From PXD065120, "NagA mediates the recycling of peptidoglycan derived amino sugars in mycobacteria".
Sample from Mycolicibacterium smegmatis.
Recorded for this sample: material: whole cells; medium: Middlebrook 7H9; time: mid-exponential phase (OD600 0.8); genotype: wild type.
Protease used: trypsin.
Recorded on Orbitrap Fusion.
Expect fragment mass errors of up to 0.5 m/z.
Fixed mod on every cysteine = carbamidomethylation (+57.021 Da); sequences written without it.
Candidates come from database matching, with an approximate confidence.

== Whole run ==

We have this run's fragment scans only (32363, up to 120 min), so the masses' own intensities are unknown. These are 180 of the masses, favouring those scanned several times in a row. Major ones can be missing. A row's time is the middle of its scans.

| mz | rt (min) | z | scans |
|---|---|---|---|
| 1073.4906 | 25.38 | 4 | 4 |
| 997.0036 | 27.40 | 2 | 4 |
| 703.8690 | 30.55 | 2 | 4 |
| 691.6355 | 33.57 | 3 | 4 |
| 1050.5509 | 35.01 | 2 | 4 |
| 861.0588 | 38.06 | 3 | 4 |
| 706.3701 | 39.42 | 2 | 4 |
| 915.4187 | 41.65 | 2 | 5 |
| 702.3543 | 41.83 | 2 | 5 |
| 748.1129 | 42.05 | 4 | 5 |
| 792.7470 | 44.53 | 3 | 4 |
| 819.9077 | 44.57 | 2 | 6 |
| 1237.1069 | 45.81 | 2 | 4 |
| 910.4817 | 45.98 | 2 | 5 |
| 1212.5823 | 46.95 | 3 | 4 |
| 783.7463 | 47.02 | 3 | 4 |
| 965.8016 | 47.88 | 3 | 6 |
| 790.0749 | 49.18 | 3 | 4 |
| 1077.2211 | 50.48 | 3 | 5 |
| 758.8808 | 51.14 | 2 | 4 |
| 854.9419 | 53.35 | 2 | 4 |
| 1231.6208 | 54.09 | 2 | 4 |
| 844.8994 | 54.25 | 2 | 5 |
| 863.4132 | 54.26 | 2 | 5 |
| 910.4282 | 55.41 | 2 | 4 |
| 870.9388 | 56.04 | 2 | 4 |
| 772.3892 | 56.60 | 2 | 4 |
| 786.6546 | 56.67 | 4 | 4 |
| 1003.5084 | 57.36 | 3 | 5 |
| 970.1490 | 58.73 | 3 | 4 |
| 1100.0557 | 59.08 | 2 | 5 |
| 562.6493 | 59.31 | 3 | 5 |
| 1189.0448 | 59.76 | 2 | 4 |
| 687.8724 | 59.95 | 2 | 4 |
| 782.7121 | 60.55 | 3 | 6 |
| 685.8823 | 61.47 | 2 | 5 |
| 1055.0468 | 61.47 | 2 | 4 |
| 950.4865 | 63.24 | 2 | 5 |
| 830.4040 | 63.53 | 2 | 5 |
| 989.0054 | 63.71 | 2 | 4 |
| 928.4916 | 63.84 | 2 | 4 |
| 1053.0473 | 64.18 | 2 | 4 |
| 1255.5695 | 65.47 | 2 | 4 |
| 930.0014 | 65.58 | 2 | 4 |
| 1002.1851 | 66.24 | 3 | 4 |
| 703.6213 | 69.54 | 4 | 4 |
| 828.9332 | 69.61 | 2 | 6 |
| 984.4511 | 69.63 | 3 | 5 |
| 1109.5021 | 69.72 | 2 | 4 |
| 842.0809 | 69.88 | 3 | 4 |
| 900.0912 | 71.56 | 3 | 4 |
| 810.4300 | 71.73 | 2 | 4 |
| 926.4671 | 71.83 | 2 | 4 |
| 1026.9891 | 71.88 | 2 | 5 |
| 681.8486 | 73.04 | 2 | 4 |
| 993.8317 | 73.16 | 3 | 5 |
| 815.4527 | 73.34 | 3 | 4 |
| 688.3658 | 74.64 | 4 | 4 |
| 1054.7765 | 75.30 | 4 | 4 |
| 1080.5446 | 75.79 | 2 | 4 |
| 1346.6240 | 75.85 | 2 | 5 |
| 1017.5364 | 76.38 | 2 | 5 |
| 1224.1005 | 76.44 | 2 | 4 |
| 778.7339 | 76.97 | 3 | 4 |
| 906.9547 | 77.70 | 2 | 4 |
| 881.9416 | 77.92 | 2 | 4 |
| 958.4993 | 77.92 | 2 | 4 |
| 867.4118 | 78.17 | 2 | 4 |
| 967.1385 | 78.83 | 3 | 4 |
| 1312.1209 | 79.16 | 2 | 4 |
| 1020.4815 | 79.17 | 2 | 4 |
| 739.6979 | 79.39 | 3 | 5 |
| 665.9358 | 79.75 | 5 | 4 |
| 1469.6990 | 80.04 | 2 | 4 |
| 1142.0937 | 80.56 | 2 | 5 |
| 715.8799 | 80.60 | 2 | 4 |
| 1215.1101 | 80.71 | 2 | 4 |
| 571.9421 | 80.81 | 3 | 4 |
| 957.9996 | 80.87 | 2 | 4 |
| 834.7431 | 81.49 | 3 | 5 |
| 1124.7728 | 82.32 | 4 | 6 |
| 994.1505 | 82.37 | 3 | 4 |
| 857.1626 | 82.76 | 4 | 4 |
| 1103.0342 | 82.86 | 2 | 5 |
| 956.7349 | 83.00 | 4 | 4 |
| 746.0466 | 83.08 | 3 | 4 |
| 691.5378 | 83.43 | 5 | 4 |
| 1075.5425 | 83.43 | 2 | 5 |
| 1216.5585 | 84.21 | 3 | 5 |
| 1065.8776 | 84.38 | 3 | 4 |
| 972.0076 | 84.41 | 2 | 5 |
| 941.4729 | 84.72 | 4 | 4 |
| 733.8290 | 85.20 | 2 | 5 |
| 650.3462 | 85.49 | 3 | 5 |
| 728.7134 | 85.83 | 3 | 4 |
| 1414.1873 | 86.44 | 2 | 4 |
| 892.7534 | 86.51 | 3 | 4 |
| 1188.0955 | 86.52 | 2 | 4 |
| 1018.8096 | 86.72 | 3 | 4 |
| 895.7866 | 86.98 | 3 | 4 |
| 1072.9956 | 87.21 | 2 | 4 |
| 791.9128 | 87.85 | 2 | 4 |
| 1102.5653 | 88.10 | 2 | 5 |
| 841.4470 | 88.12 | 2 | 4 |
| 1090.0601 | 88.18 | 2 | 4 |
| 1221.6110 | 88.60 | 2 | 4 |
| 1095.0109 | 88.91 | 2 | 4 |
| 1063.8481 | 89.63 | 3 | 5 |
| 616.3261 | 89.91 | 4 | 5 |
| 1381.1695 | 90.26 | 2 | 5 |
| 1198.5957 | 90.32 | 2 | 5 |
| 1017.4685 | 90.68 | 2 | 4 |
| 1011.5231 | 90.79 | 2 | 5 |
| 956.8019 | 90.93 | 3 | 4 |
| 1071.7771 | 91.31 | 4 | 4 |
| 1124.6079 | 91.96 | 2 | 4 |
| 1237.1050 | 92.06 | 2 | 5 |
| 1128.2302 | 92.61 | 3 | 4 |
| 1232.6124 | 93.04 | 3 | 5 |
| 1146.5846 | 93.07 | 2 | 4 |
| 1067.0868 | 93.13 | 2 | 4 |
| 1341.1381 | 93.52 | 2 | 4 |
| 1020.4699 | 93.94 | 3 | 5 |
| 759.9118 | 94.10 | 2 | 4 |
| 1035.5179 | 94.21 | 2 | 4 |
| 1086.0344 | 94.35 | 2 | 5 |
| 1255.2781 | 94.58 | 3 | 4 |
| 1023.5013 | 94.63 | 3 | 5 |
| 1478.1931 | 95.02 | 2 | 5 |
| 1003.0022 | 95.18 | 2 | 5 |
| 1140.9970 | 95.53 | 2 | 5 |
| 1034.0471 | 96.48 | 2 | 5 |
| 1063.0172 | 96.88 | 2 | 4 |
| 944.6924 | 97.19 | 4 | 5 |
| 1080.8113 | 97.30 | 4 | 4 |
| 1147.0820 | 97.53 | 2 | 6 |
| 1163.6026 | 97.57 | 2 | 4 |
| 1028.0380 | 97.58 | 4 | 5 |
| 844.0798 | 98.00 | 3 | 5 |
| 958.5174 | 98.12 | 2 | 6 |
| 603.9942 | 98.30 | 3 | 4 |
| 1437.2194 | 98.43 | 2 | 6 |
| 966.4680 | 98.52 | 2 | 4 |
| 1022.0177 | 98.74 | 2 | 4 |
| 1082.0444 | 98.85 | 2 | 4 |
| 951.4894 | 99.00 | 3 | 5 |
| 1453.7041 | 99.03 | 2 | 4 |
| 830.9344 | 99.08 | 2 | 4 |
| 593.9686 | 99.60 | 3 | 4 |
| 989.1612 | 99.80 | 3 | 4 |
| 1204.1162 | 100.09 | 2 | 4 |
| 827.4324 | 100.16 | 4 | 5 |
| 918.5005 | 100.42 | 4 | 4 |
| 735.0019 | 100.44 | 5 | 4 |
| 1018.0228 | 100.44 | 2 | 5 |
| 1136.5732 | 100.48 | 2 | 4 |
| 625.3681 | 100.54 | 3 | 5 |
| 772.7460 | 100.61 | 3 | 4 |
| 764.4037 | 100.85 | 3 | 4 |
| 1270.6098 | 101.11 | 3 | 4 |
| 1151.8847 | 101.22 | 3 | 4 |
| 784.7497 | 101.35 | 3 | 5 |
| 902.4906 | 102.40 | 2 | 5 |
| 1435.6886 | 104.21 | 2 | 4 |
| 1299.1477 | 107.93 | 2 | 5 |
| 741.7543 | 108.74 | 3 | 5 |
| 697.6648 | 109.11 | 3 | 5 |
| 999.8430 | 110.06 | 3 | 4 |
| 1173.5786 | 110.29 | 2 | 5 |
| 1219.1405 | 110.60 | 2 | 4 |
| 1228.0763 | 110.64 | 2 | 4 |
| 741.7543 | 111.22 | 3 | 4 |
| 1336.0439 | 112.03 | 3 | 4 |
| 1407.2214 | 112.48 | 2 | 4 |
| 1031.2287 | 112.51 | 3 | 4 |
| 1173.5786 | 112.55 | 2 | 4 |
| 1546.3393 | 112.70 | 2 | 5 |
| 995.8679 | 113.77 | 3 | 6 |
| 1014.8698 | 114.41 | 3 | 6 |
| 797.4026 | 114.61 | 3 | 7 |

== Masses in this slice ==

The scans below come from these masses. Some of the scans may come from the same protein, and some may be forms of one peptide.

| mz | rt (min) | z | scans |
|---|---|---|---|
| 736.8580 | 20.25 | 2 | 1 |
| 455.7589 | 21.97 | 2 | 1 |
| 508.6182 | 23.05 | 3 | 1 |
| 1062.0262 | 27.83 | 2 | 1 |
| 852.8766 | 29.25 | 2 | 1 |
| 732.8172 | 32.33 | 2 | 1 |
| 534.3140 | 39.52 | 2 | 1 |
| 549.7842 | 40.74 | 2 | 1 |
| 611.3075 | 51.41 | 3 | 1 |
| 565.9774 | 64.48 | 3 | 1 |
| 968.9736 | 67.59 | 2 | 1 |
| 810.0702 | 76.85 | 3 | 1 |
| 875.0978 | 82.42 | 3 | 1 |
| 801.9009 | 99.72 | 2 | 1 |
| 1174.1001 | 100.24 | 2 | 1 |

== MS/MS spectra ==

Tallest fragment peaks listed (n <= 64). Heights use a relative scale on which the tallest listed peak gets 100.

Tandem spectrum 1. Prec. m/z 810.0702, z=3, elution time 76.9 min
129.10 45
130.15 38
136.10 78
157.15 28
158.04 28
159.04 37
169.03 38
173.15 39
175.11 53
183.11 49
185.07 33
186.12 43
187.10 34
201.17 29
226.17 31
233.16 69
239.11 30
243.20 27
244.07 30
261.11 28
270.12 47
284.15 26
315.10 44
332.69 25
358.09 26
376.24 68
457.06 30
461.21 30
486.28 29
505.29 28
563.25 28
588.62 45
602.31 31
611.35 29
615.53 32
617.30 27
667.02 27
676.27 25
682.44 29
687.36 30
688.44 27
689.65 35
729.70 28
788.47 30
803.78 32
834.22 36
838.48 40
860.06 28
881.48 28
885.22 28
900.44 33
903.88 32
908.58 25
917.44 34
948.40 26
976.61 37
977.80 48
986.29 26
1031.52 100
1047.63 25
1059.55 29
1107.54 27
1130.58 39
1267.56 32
Explained peaks:
mz,ion
175.11,y1
588.62,y6
687.36,y7
1107.54,y11
1267.56,y12
860.06,y17^2
917.44,y18^2
239.11,b2
838.48,b9
157.15,y1-H2O
158.04,y1-NH3
908.58,y18-H2O^2
Proposed peptide: THATLADGAPILCDSSMVAAGITR (90%)
Source protein: Precorrin-8X methylmutase (MSMEG_3872, A0QZ25)

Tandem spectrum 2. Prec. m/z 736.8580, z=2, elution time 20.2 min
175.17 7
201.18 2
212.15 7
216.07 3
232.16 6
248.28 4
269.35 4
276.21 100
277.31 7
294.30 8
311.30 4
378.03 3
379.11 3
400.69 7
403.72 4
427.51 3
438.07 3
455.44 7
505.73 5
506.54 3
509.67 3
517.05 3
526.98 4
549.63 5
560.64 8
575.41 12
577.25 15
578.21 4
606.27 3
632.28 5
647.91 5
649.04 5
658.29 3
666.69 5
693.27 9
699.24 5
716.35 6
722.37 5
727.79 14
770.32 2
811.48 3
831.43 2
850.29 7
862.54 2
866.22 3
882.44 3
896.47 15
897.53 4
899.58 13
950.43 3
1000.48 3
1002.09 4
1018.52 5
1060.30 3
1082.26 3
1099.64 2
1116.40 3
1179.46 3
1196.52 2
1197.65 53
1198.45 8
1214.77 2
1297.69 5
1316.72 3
Explained peaks:
mz,ion
175.17,y1
276.21,y2
577.25,y5
1018.52,y10
693.27,y14^2
896.47,b10
1197.65,b13
1000.48,y10-H2O
606.27,b7-NH3
727.79,precursor-H2O^2
578.21,y5 M+1
897.53,b10 M+1
1198.45,b13 M+1
Proposed peptide: SGPGRPAGTDSVDTR (99%)
Source protein: Transcriptional regulatory protein (Possibly TetR-family) (MSMEI_1528, I7G4A8)

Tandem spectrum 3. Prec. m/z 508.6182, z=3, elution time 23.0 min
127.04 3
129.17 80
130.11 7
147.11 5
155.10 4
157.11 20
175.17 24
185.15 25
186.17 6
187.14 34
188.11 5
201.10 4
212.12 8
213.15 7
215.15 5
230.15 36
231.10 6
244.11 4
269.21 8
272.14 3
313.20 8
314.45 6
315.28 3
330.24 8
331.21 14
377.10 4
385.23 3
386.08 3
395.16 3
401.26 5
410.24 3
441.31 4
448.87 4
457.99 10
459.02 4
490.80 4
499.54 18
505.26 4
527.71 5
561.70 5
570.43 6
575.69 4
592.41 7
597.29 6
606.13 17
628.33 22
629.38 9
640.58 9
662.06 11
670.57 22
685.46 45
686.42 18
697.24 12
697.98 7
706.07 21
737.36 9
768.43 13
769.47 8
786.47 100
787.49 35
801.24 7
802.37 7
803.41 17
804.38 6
Explained peaks:
mz,ion
175.17,y1
331.21,y2
570.43,y9^2
606.13,y10^2
670.57,y11^2
706.07,y12^2
185.15,b2
385.23,b4
157.11,a2 or y1-H2O
Proposed peptide: LAEALQQERPGRR (98%)
Source protein: Acetyltransferase, GNAT family (MSMEI_2531, I7G8V0)

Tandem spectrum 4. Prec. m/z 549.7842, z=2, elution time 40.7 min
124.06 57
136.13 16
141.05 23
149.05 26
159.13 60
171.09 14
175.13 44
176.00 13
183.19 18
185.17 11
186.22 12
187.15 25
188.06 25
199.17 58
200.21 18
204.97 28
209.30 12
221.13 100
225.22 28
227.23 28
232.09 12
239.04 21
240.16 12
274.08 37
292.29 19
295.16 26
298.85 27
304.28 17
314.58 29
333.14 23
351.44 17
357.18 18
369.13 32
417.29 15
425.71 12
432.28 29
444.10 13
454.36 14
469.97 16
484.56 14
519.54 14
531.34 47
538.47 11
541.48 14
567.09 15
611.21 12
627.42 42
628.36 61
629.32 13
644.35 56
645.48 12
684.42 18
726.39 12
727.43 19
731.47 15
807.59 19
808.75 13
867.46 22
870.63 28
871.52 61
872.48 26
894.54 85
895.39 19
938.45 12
Explained peaks:
mz,ion
175.13,y1
232.09,y2
333.14,y3
432.28,y4
531.34,y5
644.35,y6
807.59,y7
894.54,y8
204.97,b2
867.46,b8
627.42,y6-NH3
187.15,b2-H2O
274.08,b3-H2O
136.13,imm(Y)
645.48,y6 M+1
895.39,y8 M+1
Proposed peptide: GM[Oxidation]SYLVVTGR (99%)
Source protein: Precorrin-8X methylmutase (MSMEG_3872, A0QZ25)

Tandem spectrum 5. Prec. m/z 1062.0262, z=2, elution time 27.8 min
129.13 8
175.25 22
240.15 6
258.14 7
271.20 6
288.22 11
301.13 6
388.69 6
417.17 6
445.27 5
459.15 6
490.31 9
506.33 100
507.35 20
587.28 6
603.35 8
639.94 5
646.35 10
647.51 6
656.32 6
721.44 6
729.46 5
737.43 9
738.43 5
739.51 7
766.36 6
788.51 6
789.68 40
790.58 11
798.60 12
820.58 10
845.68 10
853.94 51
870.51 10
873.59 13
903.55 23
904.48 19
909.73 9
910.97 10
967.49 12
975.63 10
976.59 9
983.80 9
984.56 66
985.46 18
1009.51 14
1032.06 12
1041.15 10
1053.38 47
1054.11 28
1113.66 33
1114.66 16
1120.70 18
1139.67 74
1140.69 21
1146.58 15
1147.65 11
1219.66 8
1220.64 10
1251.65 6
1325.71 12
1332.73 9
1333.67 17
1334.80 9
Explained peaks:
mz,ion
175.25,y1
445.27,y5
729.46,y7
984.56,y10
1325.71,y13
853.94,y16^2
288.22,b3
417.17,b4
798.60,b7
1139.67,b10
909.73,y17-H2O^2
271.20,b3-NH3
1053.38,precursor-H2O^2
985.46,y10 M+1
1140.69,b10 M+1
Proposed peptide: GMVEKPRPEDAPSHFAAAGR (99%)
Source protein: UTP--glucose-1-phosphate uridylyltransferase (galU, I7G7R7)

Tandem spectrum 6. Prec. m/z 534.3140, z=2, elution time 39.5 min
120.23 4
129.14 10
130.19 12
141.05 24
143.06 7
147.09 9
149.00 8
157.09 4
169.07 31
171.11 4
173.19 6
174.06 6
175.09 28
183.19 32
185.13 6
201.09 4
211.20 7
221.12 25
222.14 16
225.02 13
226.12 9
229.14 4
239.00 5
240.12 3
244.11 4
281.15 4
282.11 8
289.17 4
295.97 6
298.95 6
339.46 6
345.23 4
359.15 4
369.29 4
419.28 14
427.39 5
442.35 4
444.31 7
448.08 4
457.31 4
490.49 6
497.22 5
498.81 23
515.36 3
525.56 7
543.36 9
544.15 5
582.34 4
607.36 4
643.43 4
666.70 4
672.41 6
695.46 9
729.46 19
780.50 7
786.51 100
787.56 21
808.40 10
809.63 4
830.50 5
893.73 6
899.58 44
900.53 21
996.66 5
Explained peaks:
mz,ion
175.09,y1
345.23,y3
444.31,y4
543.36,y5
672.41,y6
729.46,y7
786.51,y8
899.58,y9
996.66,y10
498.81,y10^2
169.07,b2
282.11,b3
157.09,y1-H2O
141.05,a2
695.46,a8
787.56,y8 M+1
900.53,y9 M+1
Proposed peptide: APIGGEVVAVR (99%)
Source protein: Phosphatidylserine decarboxylase proenzyme (psd, A0QQS6)

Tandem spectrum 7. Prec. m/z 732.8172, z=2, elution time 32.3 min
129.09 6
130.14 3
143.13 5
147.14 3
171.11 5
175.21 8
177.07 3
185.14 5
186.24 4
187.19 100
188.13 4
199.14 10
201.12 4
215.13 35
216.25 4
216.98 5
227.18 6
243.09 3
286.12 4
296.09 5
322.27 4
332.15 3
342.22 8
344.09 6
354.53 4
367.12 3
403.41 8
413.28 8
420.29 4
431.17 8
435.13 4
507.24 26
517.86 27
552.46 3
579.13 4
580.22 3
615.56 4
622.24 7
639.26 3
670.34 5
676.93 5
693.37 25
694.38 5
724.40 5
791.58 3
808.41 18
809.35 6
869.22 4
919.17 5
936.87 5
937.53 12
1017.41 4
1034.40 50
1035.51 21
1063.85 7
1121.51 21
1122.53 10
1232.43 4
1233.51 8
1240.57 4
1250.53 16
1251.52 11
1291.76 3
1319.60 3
Explained peaks:
mz,ion
175.21,y1
420.29,y3
507.24,y4
622.24,y5
693.37,y6
808.41,y7
937.53,y8
1034.40,y9
517.86,y9^2
1121.51,y10
1250.53,y11
215.13,b2
344.09,b3
431.17,b4
1232.43,y11-H2O
1233.51,y11-NH3
413.28,b4-H2O
639.26,b6-H2O
187.19,a2
694.38,y6 M+1
809.35,y7 M+1
1035.51,y9 M+1
1122.53,y10 M+1
1251.52,y11 M+1
Proposed peptide: TLESPEDADSMNR (99%)
Source protein: Acetyltransferase, GNAT family (MSMEI_2531, I7G8V0)

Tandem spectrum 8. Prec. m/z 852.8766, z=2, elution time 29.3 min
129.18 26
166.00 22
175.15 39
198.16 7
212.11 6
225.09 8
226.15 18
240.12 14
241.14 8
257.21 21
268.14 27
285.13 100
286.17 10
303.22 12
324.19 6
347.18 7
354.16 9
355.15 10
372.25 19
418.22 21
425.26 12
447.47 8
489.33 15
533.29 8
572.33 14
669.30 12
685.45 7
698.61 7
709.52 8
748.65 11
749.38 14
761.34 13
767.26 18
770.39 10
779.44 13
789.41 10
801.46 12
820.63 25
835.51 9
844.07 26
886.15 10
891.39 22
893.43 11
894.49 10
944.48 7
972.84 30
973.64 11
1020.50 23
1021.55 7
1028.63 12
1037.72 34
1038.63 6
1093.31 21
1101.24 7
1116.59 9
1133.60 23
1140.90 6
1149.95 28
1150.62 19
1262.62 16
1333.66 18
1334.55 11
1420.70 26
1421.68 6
Explained peaks:
mz,ion
175.15,y1
418.22,y3
533.29,y4
749.38,y6
891.39,y8
1020.50,y9
1133.60,y10
1262.62,y11
1333.66,y12
1420.70,y13
779.44,y14^2
285.13,b2
372.25,b3
572.33,b5
685.45,b6
1116.59,y10-NH3
354.16,b3-H2O
425.26,b4-H2O
257.21,a2
844.07,precursor-H2O^2
1021.55,y9 M+1
1334.55,y12 M+1
1421.68,y13 M+1
Proposed peptide: FHSAELEAASEDNER (99%)
Source protein: Phosphatidylserine decarboxylase proenzyme (psd, A0QQS6)

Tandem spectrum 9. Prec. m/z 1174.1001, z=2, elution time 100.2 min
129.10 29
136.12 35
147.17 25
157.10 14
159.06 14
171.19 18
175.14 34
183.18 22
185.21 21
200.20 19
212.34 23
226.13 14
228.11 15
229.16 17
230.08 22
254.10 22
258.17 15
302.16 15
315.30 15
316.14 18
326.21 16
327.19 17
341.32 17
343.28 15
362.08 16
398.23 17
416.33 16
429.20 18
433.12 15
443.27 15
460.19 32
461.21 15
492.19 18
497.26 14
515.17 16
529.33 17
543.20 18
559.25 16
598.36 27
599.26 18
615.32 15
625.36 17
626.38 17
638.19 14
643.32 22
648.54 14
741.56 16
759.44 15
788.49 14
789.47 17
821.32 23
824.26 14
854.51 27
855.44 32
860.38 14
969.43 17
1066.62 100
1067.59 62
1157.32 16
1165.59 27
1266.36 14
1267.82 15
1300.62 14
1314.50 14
Explained peaks:
mz,ion
175.14,y1
598.36,y5
854.51,y8
969.43,y9
1066.62,y10
1165.59,y11
492.19,b5
157.10,y1-H2O
183.18,b2-H2O
254.10,b3-H2O
136.12,imm(Y)
1067.59,y10 M+1
Proposed peptide: ISAYGVFDVETVPDAANPNVLR (90%)
Source protein: UTP--glucose-1-phosphate uridylyltransferase (galU, I7G7R7)

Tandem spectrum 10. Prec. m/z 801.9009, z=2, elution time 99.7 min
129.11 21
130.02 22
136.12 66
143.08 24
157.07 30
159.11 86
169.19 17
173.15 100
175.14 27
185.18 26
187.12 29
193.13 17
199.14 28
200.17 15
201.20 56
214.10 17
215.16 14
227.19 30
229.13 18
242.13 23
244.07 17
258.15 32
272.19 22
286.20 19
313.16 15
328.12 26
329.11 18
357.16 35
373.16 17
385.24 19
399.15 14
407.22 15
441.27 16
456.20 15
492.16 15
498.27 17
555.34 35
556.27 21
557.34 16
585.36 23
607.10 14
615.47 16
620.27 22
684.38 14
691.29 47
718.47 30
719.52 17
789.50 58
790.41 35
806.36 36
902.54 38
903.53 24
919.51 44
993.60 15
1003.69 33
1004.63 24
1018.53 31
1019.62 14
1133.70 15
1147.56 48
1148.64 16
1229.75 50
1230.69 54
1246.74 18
Explained peaks:
mz,ion
175.14,y1
492.16,y4
620.27,y6
691.29,y7
806.36,y8
919.51,y9
1018.53,y10
1147.56,y11
1246.74,y12
357.16,b3
456.20,b4
585.36,b5
684.38,b6
157.07,y1-H2O
143.08,a2
159.11,imm(W)
1019.62,y10 M+1
1148.64,y11 M+1
Proposed peptide: GIWVEVLDAGAGEMR (99%)
Source protein: Acetyltransferase, GNAT family (MSMEI_2531, I7G8V0)

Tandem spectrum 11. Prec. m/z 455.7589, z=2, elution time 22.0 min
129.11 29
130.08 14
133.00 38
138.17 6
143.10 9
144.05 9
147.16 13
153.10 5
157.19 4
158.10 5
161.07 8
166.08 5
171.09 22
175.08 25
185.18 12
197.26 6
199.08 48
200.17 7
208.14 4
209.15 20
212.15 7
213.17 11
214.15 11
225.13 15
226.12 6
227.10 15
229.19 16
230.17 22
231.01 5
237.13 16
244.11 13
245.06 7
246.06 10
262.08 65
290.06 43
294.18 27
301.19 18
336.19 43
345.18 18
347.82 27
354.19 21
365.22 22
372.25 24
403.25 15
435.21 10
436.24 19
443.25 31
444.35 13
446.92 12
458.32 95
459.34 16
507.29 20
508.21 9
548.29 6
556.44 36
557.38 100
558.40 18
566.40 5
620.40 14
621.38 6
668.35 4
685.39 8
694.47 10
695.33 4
Explained peaks:
mz,ion
175.08,y1
246.06,y2
345.18,y3
458.32,y4
557.38,y5
694.47,y6
347.82,y6^2
354.19,b3
566.40,b5
157.19,y1-H2O
158.10,y1-NH3
199.08,b2-H2O
336.19,b3-H2O
435.21,b4-H2O
548.29,b5-H2O
446.92,precursor-H2O^2
459.34,y4 M+1
558.40,y5 M+1
695.33,y6 M+1
Proposed peptide: ESHVLVAR (99%)
Source protein: Acetyltransferase, GNAT family (MSMEI_2531, I7G8V0)

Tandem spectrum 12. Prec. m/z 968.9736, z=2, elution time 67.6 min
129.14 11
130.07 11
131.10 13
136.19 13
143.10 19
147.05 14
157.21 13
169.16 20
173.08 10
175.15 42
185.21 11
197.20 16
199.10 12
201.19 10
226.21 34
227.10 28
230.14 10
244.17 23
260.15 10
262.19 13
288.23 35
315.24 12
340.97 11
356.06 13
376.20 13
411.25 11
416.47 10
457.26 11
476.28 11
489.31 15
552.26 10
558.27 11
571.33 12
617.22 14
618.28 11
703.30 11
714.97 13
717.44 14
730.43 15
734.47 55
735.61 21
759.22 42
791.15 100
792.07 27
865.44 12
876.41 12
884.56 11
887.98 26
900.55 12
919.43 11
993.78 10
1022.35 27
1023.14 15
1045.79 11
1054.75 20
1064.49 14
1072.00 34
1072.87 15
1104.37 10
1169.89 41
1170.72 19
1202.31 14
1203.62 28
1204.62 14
Explained peaks:
mz,ion
175.15,y1
288.23,y2
571.33,y5
734.47,y6
791.15,y13^2
143.10,b2
1203.62,b11
157.21,y1-H2O
476.28,a5
717.44,y12^2 or y6-NH3
136.19,imm(Y)
735.61,y6 M+1
1204.62,b11 M+1
Proposed peptide: AAVDFALERDDYGPELR (90%)
Source protein: UTP--glucose-1-phosphate uridylyltransferase (galU, I7G7R7)

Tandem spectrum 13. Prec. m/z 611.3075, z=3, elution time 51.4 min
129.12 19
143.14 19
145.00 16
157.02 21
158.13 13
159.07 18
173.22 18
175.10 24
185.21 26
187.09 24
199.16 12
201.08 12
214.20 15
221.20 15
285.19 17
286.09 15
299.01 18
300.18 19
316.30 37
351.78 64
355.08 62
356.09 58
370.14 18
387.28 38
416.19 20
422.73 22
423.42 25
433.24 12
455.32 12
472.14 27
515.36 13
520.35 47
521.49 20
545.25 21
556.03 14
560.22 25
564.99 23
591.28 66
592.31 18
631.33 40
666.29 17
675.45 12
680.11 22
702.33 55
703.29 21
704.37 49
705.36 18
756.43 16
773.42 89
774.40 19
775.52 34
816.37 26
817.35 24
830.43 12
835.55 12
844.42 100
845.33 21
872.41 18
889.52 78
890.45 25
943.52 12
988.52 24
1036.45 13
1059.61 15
Explained peaks:
mz,ion
433.24,y3
520.35,y4
591.28,y5
704.37,y6
775.52,y7
889.52,y8
988.52,y9
1059.61,y10
214.20,b2
560.22,b6
631.33,b7
316.30,b7^2
351.78,b8^2
773.42,b9
387.28,b9^2
844.42,b10
422.73,b10^2
943.52,b11
564.99,b13^2
416.19,y3-NH3
872.41,y8-NH3
129.12,a1
702.33,b8 or y14^2
521.49,y4 M+1
592.31,y5 M+1
705.36,y6 M+1
774.40,b9 M+1
845.33,b10 M+1
890.45,y8 M+1
Proposed peptide: RGGSAMAAAAVNAIASERE (99%)
Source protein: Precorrin-8X methylmutase (MSMEG_3872, A0QZ25)

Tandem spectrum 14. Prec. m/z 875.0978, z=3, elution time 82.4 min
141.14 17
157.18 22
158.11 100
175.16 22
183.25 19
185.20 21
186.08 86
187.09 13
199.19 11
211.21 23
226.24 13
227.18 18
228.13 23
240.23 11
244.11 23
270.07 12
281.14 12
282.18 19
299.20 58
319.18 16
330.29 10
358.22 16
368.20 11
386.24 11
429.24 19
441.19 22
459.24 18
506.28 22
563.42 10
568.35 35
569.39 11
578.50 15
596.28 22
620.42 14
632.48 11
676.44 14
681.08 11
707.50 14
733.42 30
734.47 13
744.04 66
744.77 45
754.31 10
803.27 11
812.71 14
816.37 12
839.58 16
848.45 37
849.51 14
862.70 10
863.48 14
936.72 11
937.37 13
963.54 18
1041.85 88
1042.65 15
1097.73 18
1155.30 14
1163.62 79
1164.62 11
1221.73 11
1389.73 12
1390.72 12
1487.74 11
Explained peaks:
mz,ion
175.16,y1
506.28,y4
620.42,y5
733.42,y6
848.45,y7
963.54,y8
1163.62,y10
1389.73,y12
744.04,y13^2
812.71,y14^2
936.72,y16^2
1041.85,y18^2
186.08,b2
299.20,b3
157.18,y1-H2O
228.13,y2-H2O
281.14,b3-H2O
282.18,b3-NH3
158.11,a2
734.47,y6 M+1
849.51,y7 M+1
1164.62,y10 M+1
1390.72,y12 M+1
Proposed peptide: NAINEPLFTHPPETVDDLNPYAR (99%)
Source protein: Acetyltransferase, GNAT family (MSMEI_2531, I7G8V0)

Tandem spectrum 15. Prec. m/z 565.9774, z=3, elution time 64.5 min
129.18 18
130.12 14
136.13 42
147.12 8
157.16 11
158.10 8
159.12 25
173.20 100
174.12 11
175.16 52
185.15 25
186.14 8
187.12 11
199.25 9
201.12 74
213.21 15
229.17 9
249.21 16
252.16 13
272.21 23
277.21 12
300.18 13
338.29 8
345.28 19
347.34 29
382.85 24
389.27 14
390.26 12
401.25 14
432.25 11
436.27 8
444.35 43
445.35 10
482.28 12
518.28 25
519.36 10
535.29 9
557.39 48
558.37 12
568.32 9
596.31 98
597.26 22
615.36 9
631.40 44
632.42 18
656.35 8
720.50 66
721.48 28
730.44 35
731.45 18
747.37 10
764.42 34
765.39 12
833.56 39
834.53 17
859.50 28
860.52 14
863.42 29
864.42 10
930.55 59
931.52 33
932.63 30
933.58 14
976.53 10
Explained peaks:
mz,ion
175.16,y1
345.28,y3
173.20,y3^2
444.35,y4
557.39,y5
720.50,y6
833.56,y7
252.16,b2
482.28,b4
596.31,b5
347.34,b6^2
764.42,b7
382.85,b7^2
863.42,b8
432.25,b8^2
976.53,b9
157.16,y1-H2O
568.32,a5
136.13,imm(Y)
445.35,y4 M+1
558.37,y5 M+1
597.26,b5 M+1
721.48,y6 M+1
765.39,b7 M+1
834.53,y7 M+1
864.42,b8 M+1
Proposed peptide: NHTENPAVIYLVAVR (99%)
Source protein: Acetyltransferase, GNAT family (MSMEI_2531, I7G8V0)

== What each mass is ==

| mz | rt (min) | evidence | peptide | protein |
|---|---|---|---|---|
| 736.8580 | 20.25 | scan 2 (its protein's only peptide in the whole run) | SGPGRPAGTDSVDTR | Transcriptional regulatory protein (Possibly TetR-family) (I7G4A8) (rests on one peptide) |
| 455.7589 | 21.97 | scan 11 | ESHVLVAR | Acetyltransferase, GNAT family (I7G8V0) |
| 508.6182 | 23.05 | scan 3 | LAEALQQERPGRR | Acetyltransferase, GNAT family (I7G8V0) |
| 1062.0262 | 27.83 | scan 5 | GMVEKPRPEDAPSHFAAAGR | galU |
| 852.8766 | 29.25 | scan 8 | FHSAELEAASEDNER | psd |
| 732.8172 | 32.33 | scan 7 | TLESPEDADSMNR | Acetyltransferase, GNAT family (I7G8V0) |
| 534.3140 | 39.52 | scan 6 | APIGGEVVAVR | psd |
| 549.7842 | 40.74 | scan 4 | GM[Oxidation]SYLVVTGR | Precorrin-8X methylmutase (A0QZ25) |
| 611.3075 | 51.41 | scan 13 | RGGSAMAAAAVNAIASERE | Precorrin-8X methylmutase (A0QZ25) |
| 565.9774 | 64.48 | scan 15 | NHTENPAVIYLVAVR | Acetyltransferase, GNAT family (I7G8V0) |
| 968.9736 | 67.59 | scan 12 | AAVDFALERDDYGPELR | galU |
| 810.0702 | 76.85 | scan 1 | THATLADGAPILCDSSMVAAGITR | Precorrin-8X methylmutase (A0QZ25) |
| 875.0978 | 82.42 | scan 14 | NAINEPLFTHPPETVDDLNPYAR | Acetyltransferase, GNAT family (I7G8V0) |
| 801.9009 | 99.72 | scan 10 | GIWVEVLDAGAGEMR | Acetyltransferase, GNAT family (I7G8V0) |
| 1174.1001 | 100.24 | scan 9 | ISAYGVFDVETVPDAANPNVLR | galU |

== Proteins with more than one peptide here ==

- Scans 1, 4 and 13: 3 peptides of Precorrin-8X methylmutase (MSMEG_3872, A0QZ25). These scans cover residues 62-85 and 180-208 of its 208 residues.
- Scans 3, 7, 10, 11, 14 and 15: 6 peptides of Acetyltransferase, GNAT family (MSMEI_2531, I7G8V0). These scans cover residues 85-97, 105-112, 145-157, 175-189, 283-305 and 315-329 of its 621 residues.
- Scans 5, 9 and 12: 3 peptides of UTP--glucose-1-phosphate uridylyltransferase (galU, I7G7R7). These scans cover residues 177-198, 201-220 and 279-295 of its 307 residues.
- Scans 6 and 8: 2 peptides of Phosphatidylserine decarboxylase proenzyme (psd, A0QQS6). These scans cover residues 122-132 and 138-152 of its 232 residues.